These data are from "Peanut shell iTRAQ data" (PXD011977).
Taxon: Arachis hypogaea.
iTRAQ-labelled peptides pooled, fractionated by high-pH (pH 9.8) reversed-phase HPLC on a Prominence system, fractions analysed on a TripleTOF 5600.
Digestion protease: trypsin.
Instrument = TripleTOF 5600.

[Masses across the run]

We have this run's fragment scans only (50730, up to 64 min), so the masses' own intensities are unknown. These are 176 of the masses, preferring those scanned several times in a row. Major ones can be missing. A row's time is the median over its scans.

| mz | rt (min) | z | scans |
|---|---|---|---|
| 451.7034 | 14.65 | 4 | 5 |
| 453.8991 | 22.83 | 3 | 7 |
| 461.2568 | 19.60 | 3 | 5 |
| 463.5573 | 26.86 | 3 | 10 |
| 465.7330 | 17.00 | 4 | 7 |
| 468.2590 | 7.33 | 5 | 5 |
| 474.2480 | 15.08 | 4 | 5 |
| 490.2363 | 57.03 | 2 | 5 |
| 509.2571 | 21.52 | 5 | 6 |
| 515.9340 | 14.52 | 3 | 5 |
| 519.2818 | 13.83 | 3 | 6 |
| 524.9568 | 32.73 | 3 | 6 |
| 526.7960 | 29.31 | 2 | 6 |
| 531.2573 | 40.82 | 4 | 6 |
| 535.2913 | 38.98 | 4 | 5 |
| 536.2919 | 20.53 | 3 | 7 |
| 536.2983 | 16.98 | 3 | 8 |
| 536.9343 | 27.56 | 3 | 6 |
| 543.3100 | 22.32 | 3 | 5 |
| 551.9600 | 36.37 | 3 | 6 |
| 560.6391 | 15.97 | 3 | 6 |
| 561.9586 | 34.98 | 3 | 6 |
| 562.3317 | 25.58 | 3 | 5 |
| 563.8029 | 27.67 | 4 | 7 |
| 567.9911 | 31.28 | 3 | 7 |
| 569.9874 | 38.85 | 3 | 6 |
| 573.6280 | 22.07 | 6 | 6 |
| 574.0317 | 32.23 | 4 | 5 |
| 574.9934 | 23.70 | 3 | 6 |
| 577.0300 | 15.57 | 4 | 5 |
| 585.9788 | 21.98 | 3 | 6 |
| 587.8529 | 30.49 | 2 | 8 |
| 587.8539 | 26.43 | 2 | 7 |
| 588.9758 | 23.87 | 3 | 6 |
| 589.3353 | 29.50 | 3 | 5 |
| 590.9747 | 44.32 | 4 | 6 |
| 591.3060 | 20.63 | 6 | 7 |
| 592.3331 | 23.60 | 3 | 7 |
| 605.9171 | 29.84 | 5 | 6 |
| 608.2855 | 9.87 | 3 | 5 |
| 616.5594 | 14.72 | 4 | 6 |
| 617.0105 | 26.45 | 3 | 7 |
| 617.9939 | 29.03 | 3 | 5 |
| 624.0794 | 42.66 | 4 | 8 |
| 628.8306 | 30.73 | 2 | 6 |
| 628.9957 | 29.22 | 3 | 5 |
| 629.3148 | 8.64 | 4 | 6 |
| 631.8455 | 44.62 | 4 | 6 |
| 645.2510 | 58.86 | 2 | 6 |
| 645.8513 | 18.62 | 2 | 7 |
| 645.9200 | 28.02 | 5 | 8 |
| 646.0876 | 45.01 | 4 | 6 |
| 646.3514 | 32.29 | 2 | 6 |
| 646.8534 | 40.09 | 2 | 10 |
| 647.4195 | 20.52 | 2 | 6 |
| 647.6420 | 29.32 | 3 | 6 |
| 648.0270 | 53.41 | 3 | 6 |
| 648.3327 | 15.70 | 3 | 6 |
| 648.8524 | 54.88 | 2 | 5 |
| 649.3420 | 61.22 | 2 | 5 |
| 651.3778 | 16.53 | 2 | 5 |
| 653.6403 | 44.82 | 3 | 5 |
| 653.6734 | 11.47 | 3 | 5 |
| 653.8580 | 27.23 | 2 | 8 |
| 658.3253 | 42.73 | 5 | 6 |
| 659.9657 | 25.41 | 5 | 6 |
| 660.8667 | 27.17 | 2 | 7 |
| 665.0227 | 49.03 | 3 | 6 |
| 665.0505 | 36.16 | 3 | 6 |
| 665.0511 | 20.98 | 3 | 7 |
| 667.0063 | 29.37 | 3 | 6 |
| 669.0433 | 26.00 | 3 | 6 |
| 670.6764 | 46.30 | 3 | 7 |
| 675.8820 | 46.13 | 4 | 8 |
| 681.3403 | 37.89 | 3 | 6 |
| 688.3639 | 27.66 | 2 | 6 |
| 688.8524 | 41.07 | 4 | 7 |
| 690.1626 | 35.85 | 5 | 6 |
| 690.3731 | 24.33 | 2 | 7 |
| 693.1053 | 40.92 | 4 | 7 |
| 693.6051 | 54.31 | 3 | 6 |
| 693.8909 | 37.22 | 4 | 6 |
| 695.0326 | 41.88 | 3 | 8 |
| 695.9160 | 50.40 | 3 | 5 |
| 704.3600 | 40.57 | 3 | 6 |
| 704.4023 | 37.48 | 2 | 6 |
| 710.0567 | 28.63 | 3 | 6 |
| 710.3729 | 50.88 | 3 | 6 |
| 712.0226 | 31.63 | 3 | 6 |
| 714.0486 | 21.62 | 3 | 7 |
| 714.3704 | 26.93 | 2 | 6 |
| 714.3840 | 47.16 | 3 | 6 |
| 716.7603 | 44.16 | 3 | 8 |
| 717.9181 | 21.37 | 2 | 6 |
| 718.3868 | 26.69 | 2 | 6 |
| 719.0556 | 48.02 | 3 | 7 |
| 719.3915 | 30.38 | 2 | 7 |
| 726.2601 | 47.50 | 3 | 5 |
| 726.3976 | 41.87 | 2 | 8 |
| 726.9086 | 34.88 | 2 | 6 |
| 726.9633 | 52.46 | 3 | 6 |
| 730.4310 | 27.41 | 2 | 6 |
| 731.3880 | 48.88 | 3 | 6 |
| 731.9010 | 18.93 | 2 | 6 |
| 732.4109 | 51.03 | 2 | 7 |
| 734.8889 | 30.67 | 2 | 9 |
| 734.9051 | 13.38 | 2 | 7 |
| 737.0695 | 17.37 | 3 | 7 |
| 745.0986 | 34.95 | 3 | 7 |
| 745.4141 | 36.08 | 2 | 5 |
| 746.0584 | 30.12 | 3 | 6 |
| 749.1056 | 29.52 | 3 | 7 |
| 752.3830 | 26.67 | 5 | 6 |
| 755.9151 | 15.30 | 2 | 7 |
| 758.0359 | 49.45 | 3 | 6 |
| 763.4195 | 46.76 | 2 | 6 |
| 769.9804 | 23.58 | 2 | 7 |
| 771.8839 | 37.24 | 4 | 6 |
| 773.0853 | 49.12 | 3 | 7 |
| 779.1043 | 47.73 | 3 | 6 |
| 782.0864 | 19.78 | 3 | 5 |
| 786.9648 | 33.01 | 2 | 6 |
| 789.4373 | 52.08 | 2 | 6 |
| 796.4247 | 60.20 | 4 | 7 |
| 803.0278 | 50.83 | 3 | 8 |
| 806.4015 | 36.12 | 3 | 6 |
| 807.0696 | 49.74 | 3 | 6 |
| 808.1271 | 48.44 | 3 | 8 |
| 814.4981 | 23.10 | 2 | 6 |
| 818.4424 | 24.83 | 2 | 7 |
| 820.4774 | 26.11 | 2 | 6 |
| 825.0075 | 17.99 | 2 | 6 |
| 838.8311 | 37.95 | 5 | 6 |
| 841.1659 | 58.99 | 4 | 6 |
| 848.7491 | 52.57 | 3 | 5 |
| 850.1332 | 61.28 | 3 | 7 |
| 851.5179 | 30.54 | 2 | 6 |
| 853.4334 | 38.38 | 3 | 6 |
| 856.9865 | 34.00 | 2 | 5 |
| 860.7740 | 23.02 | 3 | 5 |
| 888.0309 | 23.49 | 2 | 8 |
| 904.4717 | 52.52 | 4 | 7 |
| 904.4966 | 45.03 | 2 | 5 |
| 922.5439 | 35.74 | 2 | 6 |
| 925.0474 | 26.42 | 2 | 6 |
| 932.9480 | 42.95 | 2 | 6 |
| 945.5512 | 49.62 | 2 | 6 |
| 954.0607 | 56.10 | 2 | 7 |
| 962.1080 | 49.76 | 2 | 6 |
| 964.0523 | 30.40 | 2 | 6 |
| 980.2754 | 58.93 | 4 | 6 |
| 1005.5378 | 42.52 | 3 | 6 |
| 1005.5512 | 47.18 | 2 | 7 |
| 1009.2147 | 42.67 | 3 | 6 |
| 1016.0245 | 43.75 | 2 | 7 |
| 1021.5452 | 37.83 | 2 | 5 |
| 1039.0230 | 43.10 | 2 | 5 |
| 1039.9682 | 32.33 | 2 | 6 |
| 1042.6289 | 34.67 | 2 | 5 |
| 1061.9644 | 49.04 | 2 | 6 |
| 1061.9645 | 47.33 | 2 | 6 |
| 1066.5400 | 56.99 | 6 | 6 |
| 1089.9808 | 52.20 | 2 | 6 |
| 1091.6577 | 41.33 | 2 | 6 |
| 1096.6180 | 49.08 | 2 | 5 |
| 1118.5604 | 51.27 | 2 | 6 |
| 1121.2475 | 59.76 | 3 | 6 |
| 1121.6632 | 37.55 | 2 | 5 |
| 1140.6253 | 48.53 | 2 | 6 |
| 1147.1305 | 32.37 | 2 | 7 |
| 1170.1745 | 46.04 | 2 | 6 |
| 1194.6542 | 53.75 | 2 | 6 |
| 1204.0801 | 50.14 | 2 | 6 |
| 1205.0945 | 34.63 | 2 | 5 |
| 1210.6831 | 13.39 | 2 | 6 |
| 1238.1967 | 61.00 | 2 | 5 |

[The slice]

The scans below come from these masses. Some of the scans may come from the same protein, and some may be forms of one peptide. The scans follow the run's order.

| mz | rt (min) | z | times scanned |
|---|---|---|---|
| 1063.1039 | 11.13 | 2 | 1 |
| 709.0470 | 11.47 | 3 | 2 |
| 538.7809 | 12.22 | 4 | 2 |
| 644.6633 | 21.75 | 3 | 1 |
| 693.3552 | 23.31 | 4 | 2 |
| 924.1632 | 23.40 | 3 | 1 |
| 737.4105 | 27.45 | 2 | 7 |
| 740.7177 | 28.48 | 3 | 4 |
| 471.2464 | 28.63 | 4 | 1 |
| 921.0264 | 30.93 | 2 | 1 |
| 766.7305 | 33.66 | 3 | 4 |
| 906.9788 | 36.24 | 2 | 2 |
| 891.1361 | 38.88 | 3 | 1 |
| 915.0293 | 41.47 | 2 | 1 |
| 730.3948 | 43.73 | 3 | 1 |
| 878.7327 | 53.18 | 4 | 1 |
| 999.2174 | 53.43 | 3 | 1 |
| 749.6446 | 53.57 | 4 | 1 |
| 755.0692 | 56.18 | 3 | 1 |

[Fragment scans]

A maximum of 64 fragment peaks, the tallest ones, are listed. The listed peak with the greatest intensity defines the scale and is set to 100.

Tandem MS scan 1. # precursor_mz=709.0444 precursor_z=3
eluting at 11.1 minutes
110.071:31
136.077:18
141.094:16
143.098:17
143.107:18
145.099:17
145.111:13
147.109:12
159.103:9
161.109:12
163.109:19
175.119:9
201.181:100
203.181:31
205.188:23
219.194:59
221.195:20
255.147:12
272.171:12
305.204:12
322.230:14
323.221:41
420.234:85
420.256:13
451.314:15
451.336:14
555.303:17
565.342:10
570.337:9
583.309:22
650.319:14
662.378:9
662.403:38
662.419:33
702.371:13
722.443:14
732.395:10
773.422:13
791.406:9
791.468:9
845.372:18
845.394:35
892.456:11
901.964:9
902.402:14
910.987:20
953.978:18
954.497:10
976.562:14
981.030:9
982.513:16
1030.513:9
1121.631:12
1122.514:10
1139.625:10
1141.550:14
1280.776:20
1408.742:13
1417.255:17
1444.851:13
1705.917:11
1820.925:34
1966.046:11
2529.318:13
Peaks accounted for: Imm-Y = 136.077, b_1 = 420.234, y_1 = 451.314, a_2 = 555.303, b_2 = 583.309, y_3 = 662.419, a_3 = 702.371, b_7^2 = 732.395, y_4 = 791.468, b_4 = 845.394, y_6 = 1280.776, y_9 = 1705.917
Proposed peptides:
  (+304.21)-DYFDGK(+304.21)EPNK(+304.21), 0.99
Protein: Luminal-binding protein (Ahy_B03g064609, A0A444ZZY1)

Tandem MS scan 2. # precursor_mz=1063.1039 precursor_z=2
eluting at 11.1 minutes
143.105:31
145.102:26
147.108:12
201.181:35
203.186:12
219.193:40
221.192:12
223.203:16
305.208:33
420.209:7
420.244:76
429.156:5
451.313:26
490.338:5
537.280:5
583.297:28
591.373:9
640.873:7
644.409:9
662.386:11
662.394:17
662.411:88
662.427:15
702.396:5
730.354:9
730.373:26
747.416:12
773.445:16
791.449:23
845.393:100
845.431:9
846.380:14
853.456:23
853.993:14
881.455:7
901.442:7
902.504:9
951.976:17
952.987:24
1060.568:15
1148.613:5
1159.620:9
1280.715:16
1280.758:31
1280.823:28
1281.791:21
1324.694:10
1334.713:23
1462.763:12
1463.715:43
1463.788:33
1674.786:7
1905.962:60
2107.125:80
Same neutral mass as scan 1, in a different charge state and at about the same time. Recurring here: scan 1's b_1, b_2, b_4, y_1, y_3 and y_6.
Peaks accounted for: whole tag = 305.208, b_1 = 420.244, y_1 = 451.313, b_2 = 583.297, y_3 = 662.411, b_3 = 730.373, y_4-18 = 773.445, y_4 = 791.449, b_4 = 845.393, y_9^2 = 853.456, y_6 = 1280.758, b_6 = 1334.713, b_7 = 1463.788
Proposed peptides:
  (+304.21)-DYFDGK(+304.21)EPNK(+304.21), 0.99
Protein: Luminal-binding protein (Ahy_B03g064609, A0A444ZZY1)

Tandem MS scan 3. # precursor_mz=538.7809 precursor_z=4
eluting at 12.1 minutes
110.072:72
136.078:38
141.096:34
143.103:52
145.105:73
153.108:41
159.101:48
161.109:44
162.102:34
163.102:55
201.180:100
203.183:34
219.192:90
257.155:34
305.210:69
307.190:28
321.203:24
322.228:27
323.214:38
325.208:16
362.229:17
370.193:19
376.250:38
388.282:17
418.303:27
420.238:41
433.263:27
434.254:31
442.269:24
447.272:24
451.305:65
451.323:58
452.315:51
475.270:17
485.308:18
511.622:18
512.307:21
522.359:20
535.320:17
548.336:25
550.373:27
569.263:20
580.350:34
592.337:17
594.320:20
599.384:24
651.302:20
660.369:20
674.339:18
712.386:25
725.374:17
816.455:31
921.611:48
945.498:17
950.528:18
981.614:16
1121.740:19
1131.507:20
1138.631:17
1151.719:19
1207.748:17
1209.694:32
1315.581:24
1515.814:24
Peaks accounted for: none made
Proposed peptides: unknown

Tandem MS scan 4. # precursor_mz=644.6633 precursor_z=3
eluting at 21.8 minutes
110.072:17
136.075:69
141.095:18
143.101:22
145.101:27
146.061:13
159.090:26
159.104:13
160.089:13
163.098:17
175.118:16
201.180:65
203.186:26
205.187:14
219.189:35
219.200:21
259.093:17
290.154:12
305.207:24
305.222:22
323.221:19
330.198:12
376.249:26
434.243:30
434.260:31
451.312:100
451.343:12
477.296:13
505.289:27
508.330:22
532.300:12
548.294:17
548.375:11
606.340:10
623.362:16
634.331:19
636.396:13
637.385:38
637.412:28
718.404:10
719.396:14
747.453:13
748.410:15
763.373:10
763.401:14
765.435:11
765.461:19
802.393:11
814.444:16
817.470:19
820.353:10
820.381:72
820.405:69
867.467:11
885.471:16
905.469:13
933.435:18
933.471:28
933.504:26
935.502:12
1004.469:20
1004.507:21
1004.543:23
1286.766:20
Peaks accounted for: Imm-Y = 136.075, Imm-W = 159.090, b_1 = 434.260, y_1 = 451.312, a_2 = 477.296, b_2 = 505.289, a_3 = 606.340, b_3 = 634.331, y_2 = 637.385, b_4 = 763.373, y_3 = 765.461, b_5-18 = 802.393, b_5 = 820.405, b_6 = 933.471, b_7 = 1004.507
Proposed peptides:
  (+304.21)-EAEEGIAYQWK(+304.21), 0.99
Protein: PI-PLC X domain-containing protein (Ahy_A01g003646, A0A445ETH0)

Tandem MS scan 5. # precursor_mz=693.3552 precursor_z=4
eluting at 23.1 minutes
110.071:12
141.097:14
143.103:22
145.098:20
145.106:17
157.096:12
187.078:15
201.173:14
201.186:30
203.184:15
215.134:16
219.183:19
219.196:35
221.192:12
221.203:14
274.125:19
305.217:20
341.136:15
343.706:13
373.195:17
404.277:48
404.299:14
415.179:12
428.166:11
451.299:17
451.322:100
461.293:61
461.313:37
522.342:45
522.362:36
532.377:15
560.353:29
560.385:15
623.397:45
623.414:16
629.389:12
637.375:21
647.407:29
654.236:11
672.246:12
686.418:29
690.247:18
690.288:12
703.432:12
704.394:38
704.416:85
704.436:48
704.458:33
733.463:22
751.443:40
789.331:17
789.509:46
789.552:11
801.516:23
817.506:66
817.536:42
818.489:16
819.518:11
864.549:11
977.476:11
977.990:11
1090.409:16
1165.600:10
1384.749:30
Peaks accounted for: b_1 = 404.277, int. DGEL = 415.179, y_1 = 451.322, b_2 = 461.293, y_2 = 522.362, a_3 = 532.377, y_3 = 623.397, b_4-18 = 629.389, b_4 = 647.407, b_5-18 = 686.418, b_5 = 704.416, y_4-18 = 733.463, a_6 = 789.509, b_6 = 817.506, y_5 = 864.549, y_16^2 = 977.476
Proposed peptides:
  (+304.21)-VGVSGLPSSSSDEVDGELQTAK(+304.21), 0.90
Protein: Uncharacterized protein (Ahy_A06g028755, A0A445CRR2)

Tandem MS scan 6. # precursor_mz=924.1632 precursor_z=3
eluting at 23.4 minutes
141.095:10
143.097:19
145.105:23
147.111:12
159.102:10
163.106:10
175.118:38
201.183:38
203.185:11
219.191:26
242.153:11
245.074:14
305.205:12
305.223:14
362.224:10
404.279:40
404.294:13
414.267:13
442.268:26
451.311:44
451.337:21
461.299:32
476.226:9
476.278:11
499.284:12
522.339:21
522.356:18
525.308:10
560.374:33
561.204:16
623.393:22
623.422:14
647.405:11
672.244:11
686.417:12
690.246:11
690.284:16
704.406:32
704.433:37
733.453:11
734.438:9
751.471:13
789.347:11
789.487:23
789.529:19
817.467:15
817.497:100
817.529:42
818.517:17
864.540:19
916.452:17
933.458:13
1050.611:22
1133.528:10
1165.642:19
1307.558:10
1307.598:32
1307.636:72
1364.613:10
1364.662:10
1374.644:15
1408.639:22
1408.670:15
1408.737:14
The same neutral mass as scan 5, in a different charge state and at about the same time. Shared peaks include that scan's b_2, b_4, b_5, b_6, y_1, y_2, y_3 and y_5.
Peaks accounted for: b_1 = 404.279, y_1 = 451.311, b_2 = 461.299, y_2 = 522.356, b_3 = 560.374, y_3 = 623.393, b_4 = 647.405, b_5-18 = 686.417, b_5 = 704.433, y_4-18 = 733.453, y_4-17 = 734.438, y_4 = 751.471, b_6 = 817.497, y_5 = 864.540, y_7 = 1050.611, y_8 = 1165.642
Proposed peptides:
  (+304.21)-VGVSGLPSSSSDEVDGELQTAK(+304.21), 0.99
Protein: Uncharacterized protein (Ahy_A06g028755, A0A445CRR2)

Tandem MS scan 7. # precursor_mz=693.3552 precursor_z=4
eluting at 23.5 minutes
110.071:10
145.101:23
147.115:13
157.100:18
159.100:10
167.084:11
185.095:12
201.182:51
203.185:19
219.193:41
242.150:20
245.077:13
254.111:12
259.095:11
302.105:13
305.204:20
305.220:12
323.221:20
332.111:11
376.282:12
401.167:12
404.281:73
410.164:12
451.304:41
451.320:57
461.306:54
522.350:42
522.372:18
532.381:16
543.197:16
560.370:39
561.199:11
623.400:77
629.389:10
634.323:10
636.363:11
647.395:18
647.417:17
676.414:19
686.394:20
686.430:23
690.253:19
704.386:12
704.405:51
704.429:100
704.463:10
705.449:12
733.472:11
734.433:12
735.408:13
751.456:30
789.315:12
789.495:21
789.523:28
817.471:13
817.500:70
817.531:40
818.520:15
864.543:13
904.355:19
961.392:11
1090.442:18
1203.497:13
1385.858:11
Same precursor as scan 5 and at about the same time. The peaks in common include that scan's b_1, b_4, b_5, b_6, y_1, y_2, y_3 and y_5.
Peaks accounted for: int. LQ = 242.150, int. DE = 245.077, int. SDE = 332.111, a_1 = 376.282, int. EVDG = 401.167, b_1 = 404.281, y_1 = 451.320, b_2 = 461.306, y_2 = 522.350, a_3 = 532.381, b_3 = 560.370, y_3 = 623.400, b_4-18 = 629.389, b_4 = 647.395, b_5 = 704.429, y_4-17 = 734.433, y_4 = 751.456, b_6 = 817.500, y_5 = 864.543
Proposed peptides:
  (+304.21)-VGVSGLPSSSSDEVDGELQTAK(+304.21), 0.99
Protein: Uncharacterized protein (Ahy_A06g028755, A0A445CRR2)

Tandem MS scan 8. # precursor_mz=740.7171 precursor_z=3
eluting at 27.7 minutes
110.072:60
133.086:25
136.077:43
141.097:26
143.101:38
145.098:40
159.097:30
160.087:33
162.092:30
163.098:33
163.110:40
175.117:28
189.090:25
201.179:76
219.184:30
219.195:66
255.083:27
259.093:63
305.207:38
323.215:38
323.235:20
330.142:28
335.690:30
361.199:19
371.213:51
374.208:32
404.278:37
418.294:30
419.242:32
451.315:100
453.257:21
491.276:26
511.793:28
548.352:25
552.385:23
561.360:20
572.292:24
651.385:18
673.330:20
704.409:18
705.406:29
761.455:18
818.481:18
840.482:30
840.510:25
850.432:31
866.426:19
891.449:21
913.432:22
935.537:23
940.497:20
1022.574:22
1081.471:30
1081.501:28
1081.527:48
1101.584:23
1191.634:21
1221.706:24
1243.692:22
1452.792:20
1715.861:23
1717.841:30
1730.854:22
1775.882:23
Peaks accounted for: Imm-H = 110.072, Imm-Y = 136.077, y_1 = 175.117, b_3^2 = 335.690, b_4^2 = 371.213, y_3 = 374.208, b_1 = 418.294, b_7-18^2 = 511.793, b_5 = 840.482, y_7 = 913.432, b_7-18 = 1022.574, y_9 = 1081.501, b_11-18 = 1452.792
Proposed peptides:
  (+304.21)-IHDAVVTVPAYFNDAQR, 0.99
Protein: Luminal-binding protein (Ahy_B03g064609, A0A444ZZY1)

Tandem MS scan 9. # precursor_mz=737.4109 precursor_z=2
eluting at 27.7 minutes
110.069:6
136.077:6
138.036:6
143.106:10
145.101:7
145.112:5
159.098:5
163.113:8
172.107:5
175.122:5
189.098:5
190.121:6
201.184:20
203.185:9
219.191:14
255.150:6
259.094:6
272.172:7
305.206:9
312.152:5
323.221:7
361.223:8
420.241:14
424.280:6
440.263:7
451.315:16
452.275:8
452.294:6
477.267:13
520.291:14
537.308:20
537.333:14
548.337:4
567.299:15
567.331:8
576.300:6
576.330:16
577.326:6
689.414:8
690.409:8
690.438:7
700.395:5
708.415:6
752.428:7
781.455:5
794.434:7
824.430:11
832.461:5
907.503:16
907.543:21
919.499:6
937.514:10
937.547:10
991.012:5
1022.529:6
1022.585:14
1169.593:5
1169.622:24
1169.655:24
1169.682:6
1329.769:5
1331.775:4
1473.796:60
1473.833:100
Peaks accounted for: y_1 = 175.122, y_2 = 272.172, a_1 = 424.280, y_4 = 440.263, b_1 = 452.275, y_5-17 = 520.291, y_5 = 537.308, b_2 = 567.299, y_8 = 794.434, b_5 = 824.430, y_9 = 907.543, b_6-18 = 919.499, b_6 = 937.514
Proposed peptides:
  (+304.21)-FDLSGIPPAPR, 0.99
Protein: Luminal-binding protein (Ahy_B03g064609, A0A444ZZY1)

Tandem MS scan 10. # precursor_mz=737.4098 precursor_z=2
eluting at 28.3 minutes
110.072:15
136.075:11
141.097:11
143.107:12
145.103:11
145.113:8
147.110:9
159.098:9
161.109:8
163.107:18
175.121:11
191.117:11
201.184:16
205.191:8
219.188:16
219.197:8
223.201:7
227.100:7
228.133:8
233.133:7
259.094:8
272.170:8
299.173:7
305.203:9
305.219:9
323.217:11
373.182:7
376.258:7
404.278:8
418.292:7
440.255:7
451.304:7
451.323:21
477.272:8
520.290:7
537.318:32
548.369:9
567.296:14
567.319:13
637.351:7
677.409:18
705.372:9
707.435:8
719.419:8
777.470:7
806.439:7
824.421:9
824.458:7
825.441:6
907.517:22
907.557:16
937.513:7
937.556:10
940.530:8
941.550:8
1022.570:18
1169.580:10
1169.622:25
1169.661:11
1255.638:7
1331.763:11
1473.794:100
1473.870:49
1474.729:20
The same precursor as scan 9. Recurring here: scan 9's b_6, y_1, y_2, y_4, y_5 and y_9.
Peaks accounted for: y_1 = 175.121, y_2 = 272.170, y_4 = 440.255, y_5-17 = 520.290, y_5 = 537.318, b_2 = 567.319, y_7 = 707.435, b_5-18 = 806.439, b_5 = 824.458, y_9 = 907.557, b_6 = 937.513, y_10 = 1022.570
Proposed peptides:
  (+304.21)-FDLSGIPPAPR, 0.90
Protein: Luminal-binding protein (Ahy_B03g064609, A0A444ZZY1)

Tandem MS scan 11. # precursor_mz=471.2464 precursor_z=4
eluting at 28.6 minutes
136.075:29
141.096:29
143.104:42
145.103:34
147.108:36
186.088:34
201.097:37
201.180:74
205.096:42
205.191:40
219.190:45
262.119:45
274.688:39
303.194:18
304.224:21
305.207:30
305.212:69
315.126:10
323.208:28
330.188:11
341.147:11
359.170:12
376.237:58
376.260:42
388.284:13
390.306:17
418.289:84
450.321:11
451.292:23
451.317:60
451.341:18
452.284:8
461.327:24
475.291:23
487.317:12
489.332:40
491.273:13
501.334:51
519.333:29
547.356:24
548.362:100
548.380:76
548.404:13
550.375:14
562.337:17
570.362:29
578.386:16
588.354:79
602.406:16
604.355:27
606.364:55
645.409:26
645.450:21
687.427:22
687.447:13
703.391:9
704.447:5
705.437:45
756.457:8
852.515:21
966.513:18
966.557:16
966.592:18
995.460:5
Peaks accounted for: none made
Proposed peptides: none found

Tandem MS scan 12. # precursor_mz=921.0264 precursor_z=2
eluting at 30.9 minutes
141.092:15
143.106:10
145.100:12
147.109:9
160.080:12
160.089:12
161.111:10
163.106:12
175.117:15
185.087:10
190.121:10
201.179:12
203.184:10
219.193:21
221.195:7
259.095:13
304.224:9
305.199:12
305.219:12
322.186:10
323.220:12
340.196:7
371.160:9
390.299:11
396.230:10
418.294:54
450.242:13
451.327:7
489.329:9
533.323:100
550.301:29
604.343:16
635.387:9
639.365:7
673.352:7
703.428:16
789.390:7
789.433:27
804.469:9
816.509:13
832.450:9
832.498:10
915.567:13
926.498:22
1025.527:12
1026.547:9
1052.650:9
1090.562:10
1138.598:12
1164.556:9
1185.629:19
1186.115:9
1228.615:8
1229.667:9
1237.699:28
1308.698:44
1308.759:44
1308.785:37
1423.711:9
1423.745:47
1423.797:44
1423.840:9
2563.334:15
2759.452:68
Peaks accounted for: y_1 = 175.117, a_1 = 390.299, b_1 = 418.294, y_4 = 450.242, b_2 = 533.323, b_4 = 703.428, y_7 = 789.433, b_5 = 816.509, b_6 = 915.567, y_8 = 926.498, b_7 = 1052.650, y_11 = 1237.699, y_12 = 1308.759, y_13 = 1423.745
Proposed peptides:
  (+304.21)-IN(+0.98)AVIVHPLEFAGR, 0.99
Protein: Xaa-Pro aminopeptidase P (Ahy_B05g079414, A0A444Z9S5)

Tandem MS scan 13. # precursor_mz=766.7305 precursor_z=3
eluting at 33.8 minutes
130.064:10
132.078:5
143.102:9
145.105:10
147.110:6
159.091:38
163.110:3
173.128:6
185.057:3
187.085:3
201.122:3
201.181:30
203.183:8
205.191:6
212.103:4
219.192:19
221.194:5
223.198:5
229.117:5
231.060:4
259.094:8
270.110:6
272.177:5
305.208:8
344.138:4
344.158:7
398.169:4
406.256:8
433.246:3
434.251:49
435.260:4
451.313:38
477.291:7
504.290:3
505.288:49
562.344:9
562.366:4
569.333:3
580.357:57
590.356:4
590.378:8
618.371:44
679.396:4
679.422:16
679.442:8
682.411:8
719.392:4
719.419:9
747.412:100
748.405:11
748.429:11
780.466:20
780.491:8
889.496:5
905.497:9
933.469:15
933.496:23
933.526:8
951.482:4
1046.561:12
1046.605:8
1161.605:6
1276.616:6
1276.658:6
Peaks accounted for: Imm-W = 159.091, int. TV-28 = 173.128, int. TV = 201.122, int. LD = 229.117, int. DD = 231.060, whole tag = 305.208, a_1 = 406.256, b_1 = 434.251, y_1 = 451.313, a_2 = 477.291, b_2 = 505.288, y_2-18 = 562.344, y_2 = 580.357, a_3 = 590.378, b_3 = 618.371, y_3 = 679.422, a_4 = 719.419, b_4 = 747.412, y_4 = 780.466, a_5 = 905.497, b_5 = 933.496, b_7 = 1161.605, b_8 = 1276.616
Proposed peptides:
  (+304.21)-EALEWLDDNQTVEK(+304.21), 0.99
Protein: Luminal-binding protein (Ahy_B03g064609, A0A444ZZY1)

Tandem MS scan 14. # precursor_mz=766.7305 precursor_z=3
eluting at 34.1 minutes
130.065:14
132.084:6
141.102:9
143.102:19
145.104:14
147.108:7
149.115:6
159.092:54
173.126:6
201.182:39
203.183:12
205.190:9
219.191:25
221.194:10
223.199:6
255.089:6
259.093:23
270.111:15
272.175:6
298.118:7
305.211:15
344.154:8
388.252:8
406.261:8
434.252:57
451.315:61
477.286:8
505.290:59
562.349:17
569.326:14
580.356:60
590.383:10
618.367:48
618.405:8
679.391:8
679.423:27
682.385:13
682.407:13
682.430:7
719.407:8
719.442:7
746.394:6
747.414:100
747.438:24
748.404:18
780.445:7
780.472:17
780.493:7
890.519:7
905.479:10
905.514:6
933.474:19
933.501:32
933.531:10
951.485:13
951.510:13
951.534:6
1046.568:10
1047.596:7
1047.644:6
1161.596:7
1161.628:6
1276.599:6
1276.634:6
Same precursor as scan 13 and at about the same time. The peaks in common include scan 13's b_4, b_5, b_7, b_8, y_1, y_2, y_3 and y_4.
Peaks accounted for: Imm-W = 159.092, whole tag = 305.211, int. NQT = 344.154, a_1 = 406.261, b_1 = 434.252, y_1 = 451.315, a_2 = 477.286, b_2 = 505.290, y_2-18 = 562.349, y_2 = 580.356, a_3 = 590.383, b_3 = 618.367, y_3 = 679.423, b_4 = 747.414, y_4 = 780.472, y_5-18 = 890.519, b_5 = 933.501, b_6 = 1046.568, b_7 = 1161.596, b_8 = 1276.634
Proposed peptides:
  (+304.21)-EALEWLDDNQTVEK(+304.21), 0.99
Protein: Luminal-binding protein (Ahy_B03g064609, A0A444ZZY1)

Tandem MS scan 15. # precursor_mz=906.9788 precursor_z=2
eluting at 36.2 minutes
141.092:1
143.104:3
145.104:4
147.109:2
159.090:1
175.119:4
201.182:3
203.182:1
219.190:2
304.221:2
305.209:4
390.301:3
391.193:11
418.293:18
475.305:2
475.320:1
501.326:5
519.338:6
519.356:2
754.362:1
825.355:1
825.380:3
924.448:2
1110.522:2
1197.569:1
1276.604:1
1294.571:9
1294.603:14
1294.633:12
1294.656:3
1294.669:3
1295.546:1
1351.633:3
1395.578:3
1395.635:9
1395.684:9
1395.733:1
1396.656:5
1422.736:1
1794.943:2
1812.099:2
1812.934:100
Peaks accounted for: Imm-W = 159.090, y_1 = 175.119, a_1 = 390.301, y_3 = 391.193, b_1 = 418.293, b_2-18 = 501.326, b_2 = 519.338, y_7 = 825.380, y_8 = 924.448, y_9 = 1110.522, y_10 = 1197.569, y_11-18 = 1276.604, y_11 = 1294.603, y_12 = 1395.635, b_10 = 1422.736, p = 1812.934
Proposed peptides:
  (+304.21)-ITPSWVAFTDSER, 0.99
Protein: Luminal-binding protein (Ahy_B03g064609, A0A444ZZY1)

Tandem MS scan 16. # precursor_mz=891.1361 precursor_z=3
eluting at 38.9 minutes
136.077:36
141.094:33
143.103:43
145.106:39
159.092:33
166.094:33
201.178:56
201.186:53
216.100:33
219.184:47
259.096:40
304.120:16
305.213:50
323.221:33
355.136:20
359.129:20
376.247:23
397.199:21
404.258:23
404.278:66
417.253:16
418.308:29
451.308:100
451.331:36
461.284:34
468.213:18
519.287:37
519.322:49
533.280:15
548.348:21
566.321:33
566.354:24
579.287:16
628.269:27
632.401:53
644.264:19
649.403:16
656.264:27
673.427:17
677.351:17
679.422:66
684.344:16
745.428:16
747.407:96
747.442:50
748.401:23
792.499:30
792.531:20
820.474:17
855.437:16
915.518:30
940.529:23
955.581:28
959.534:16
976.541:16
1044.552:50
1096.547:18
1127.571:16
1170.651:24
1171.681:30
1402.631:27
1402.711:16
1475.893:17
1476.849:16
Peaks accounted for: Imm-Y = 136.077, whole tag = 305.213, b_1 = 404.278, y_2 = 566.354, b_3 = 632.401, y_3 = 679.422, b_4 = 747.407, y_4 = 792.499, b_6 = 915.518, y_5 = 955.581, b_7 = 1044.552, y_7 = 1170.651
Proposed peptides:
  (+304.21)-VDIDPAEQDDVSQYLLDK(+304.21), 0.99
Protein: Uncharacterized protein (Ahy_B03g066622, A0A445A4H6)

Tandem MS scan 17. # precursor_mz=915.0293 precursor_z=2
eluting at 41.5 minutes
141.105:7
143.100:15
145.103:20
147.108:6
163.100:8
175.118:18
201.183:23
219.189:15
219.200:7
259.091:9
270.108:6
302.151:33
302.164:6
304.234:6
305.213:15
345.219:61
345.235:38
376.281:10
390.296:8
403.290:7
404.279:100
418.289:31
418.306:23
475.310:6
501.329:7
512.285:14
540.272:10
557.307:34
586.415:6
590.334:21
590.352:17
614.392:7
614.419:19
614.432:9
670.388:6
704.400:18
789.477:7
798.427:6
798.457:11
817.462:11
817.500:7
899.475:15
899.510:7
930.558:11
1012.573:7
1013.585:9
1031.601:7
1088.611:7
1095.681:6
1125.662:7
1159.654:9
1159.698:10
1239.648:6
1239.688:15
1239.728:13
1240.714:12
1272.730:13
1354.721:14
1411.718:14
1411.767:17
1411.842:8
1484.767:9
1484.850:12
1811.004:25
Peaks accounted for: y_1 = 175.118, int. PDG = 270.108, whole tag = 305.213, y_3 = 345.219, a_1 = 390.296, b_1 = 418.289, b_2 = 475.310, y_5-17 = 540.272, y_5 = 557.307, b_3 = 590.352, y_6 = 670.388, b_4 = 704.400, a_5 = 789.477, y_8 = 798.457, b_5 = 817.462, y_9 = 899.510, b_6 = 930.558, y_10 = 1012.573, b_7-18 = 1013.585, b_7 = 1031.601, b_8 = 1088.611, y_11 = 1125.662, b_9 = 1159.654, y_12 = 1239.688, b_10 = 1272.730, y_13 = 1354.721, y_14 = 1411.767, b_12 = 1484.850
Proposed peptides:
  (+304.21)-LGDNLLTGAIPDGIR, 0.99
Protein: Uncharacterized protein (Ahy_A05g021729, A0A445CY69)

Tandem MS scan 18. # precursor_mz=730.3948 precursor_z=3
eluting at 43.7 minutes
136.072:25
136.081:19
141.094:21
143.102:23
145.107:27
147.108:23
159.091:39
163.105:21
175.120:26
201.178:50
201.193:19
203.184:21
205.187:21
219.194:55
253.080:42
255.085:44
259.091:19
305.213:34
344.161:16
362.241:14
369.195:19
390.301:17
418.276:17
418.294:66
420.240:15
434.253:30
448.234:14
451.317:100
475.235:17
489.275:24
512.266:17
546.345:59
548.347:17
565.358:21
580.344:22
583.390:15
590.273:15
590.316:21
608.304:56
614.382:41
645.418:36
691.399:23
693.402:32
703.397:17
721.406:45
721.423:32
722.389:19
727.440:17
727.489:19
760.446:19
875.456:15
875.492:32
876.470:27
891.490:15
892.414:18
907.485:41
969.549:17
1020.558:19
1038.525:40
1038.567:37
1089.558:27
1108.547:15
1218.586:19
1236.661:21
Peaks accounted for: Imm-W = 159.091, whole tag = 305.213, b_1 = 434.253, y_1 = 451.317, b_3-18 = 590.316, y_3-17 = 691.399, b_4-18 = 703.397, b_4 = 721.406, b_5 = 907.485, y_6 = 969.549, b_6 = 1020.558
Proposed peptides:
  (+304.21)-ESSIWLSLGGFQEK(+304.21), 0.90
Protein: CN hydrolase domain-containing protein (Ahy_A09g041775, A0A445BDU7)

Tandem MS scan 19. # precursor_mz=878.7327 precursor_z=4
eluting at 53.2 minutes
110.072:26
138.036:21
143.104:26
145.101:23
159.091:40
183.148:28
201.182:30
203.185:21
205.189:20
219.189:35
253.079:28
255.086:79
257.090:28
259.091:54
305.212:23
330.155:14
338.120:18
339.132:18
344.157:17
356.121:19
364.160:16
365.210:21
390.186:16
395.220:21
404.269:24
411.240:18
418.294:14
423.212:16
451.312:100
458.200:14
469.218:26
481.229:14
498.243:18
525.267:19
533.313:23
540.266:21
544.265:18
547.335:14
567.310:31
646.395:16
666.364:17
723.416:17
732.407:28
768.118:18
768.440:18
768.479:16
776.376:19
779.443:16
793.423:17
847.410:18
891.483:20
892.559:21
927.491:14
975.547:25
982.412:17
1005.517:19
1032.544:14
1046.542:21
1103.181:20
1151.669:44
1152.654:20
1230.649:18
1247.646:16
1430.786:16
Peaks accounted for: none made
Proposed peptides: unknown

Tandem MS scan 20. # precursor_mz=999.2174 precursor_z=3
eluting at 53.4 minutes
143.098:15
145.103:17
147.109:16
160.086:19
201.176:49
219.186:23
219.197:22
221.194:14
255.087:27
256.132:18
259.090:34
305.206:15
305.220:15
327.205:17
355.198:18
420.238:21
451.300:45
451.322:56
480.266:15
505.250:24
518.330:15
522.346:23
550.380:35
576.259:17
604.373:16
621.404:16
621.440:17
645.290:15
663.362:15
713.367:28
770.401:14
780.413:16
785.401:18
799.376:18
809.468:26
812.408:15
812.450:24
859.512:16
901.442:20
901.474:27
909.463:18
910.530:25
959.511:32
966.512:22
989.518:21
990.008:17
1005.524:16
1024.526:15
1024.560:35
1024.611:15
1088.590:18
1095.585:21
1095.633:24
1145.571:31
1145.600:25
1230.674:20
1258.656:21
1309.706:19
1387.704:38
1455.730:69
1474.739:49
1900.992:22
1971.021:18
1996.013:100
Peaks accounted for: b_1 = 420.238, y_1 = 451.322, b_6^2 = 480.266, y_2 = 522.346, b_12-18^2 = 785.401, b_5 = 812.450, b_14^2 = 901.474, y_6 = 910.530, b_6 = 959.511, y_8 = 1024.560, y_9 = 1095.633, b_8 = 1145.600, a_9 = 1230.674, b_9 = 1258.656, y_11 = 1309.706, b_10 = 1387.704, b_11 = 1474.739, b_15 = 1900.992
Proposed peptides:
  (+304.21)-DHGVVFEGLESIVDVAGGTGMVAK(+304.21), 0.99
Protein: isoflavone 7-O-methyltransferase (Ahy_A08g040902, A0A445C0Y9)

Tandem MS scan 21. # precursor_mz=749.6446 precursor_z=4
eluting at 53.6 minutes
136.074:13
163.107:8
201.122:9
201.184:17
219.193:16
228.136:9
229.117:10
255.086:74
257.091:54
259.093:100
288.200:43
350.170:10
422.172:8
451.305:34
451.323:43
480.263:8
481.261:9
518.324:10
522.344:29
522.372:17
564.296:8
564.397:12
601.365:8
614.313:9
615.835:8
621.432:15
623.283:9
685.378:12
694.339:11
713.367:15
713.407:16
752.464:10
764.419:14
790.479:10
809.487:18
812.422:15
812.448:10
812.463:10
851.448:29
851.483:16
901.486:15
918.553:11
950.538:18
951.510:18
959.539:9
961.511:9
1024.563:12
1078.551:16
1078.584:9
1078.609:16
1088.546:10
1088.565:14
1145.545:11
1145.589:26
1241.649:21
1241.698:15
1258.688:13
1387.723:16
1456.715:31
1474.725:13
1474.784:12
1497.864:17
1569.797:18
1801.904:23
The same neutral mass as scan 20, in a different charge state and at about the same time. Shared peaks include that scan's b_5, b_6^2, b_8, b_10, b_11, y_1 and y_8.
Peaks accounted for: int. VAG = 228.136, y_1 = 451.323, b_6^2 = 480.263, b_8-18^2 = 564.296, b_3 = 614.313, y_3 = 621.432, y_4 = 752.464, y_5 = 809.487, b_5 = 812.463, y_7-17 = 950.538, b_6 = 959.539, y_8 = 1024.563, y_9-17 = 1078.584, b_7 = 1088.565, b_8 = 1145.589, b_9 = 1258.688, b_10 = 1387.723, b_11-18 = 1456.715, b_11 = 1474.725, b_12-18 = 1569.797, b_14 = 1801.904
Proposed peptides:
  (+304.21)-DHGVVFEGLESIVDVAGGTGMVAK(+304.21), 0.99
Protein: isoflavone 7-O-methyltransferase (Ahy_A08g040902, A0A445C0Y9)

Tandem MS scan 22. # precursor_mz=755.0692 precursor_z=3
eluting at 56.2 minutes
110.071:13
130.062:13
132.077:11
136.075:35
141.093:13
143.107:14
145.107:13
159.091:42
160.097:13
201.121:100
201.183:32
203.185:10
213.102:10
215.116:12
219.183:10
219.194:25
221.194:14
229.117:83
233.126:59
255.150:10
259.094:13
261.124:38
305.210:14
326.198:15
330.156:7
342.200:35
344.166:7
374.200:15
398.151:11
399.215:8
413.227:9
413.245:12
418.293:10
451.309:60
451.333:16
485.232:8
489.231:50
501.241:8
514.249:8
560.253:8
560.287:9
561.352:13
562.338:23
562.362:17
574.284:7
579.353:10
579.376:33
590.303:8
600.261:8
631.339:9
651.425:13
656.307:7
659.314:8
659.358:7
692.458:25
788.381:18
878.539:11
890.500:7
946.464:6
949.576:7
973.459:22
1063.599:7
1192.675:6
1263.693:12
Peaks accounted for: Imm-Y = 136.075, Imm-W = 159.091, a_2 = 201.121, b_2 = 229.117, whole tag = 305.210, b_3 = 342.200, b_4 = 413.245, int. PYLD = 489.231, y_2 = 579.376, y_3 = 692.458, y_4 = 878.539, y_5 = 949.576, y_7 = 1192.675, y_8 = 1263.693
Proposed peptides:
  DILAPYLDVAENAWLQK(+304.21), 0.98
Protein: Xaa-Pro aminopeptidase P (Ahy_B05g079414, A0A444Z9S5)

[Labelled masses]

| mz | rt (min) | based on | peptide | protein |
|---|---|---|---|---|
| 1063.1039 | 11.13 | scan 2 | (+304.21)-DYFDGK(+304.21)EPNK(+304.21) | Luminal-binding protein (A0A444ZZY1) |
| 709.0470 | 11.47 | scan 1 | (+304.21)-DYFDGK(+304.21)EPNK(+304.21) | Luminal-binding protein (A0A444ZZY1) |
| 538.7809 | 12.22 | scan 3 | no label | - |
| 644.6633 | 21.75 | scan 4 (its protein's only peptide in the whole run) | (+304.21)-EAEEGIAYQWK(+304.21) | PI-PLC X domain-containing protein (A0A445ETH0) (rests on one peptide) |
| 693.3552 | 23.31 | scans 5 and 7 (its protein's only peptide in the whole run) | (+304.21)-VGVSGLPSSSSDEVDGELQTAK(+304.21) | Uncharacterized protein (A0A445CRR2) (rests on one peptide) |
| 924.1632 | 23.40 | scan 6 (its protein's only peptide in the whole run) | (+304.21)-VGVSGLPSSSSDEVDGELQTAK(+304.21) | Uncharacterized protein (A0A445CRR2) (rests on one peptide) |
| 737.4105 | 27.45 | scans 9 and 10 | (+304.21)-FDLSGIPPAPR | Luminal-binding protein (A0A444ZZY1) |
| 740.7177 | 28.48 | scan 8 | (+304.21)-IHDAVVTVPAYFNDAQR | Luminal-binding protein (A0A444ZZY1) |
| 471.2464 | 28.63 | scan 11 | no label | - |
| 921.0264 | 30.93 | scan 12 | (+304.21)-IN(+0.98)AVIVHPLEFAGR | Xaa-Pro aminopeptidase P (A0A444Z9S5) |
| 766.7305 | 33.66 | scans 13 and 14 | (+304.21)-EALEWLDDNQTVEK(+304.21) | Luminal-binding protein (A0A444ZZY1) |
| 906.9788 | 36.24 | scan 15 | (+304.21)-ITPSWVAFTDSER | Luminal-binding protein (A0A444ZZY1) |
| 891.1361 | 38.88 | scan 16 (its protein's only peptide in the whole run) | (+304.21)-VDIDPAEQDDVSQYLLDK(+304.21) | Uncharacterized protein (A0A445A4H6) (rests on one peptide) |
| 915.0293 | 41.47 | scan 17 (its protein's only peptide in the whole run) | (+304.21)-LGDNLLTGAIPDGIR | Uncharacterized protein (A0A445CY69) (rests on one peptide) |
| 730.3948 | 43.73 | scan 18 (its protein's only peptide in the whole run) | (+304.21)-ESSIWLSLGGFQEK(+304.21) | CN hydrolase domain-containing protein (A0A445BDU7) (rests on one peptide) |
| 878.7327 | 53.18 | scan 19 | no label | - |
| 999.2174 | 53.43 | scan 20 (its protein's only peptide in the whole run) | (+304.21)-DHGVVFEGLESIVDVAGGTGMVAK(+304.21) | isoflavone 7-O-methyltransferase (A0A445C0Y9) (rests on one peptide) |
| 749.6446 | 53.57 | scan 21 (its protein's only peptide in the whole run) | (+304.21)-DHGVVFEGLESIVDVAGGTGMVAK(+304.21) | isoflavone 7-O-methyltransferase (A0A445C0Y9) (rests on one peptide) |
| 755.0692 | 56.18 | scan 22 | DILAPYLDVAENAWLQK(+304.21) | Xaa-Pro aminopeptidase P (A0A444Z9S5) |

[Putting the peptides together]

- Scans 1, 2, 8, 9, 10, 13, 14 and 15: 5 peptides of Luminal-binding protein (Ahy_B03g064609, A0A444ZZY1). These scans cover residues 68-80, 171-187, 383-392, 490-500 and 608-621 of its 668 residues.
- Scans 12 and 22: 2 peptides of Xaa-Pro aminopeptidase P (Ahy_B05g079414, A0A444Z9S5). These scans cover residues 153-166 and 656-672 of its 679 residues.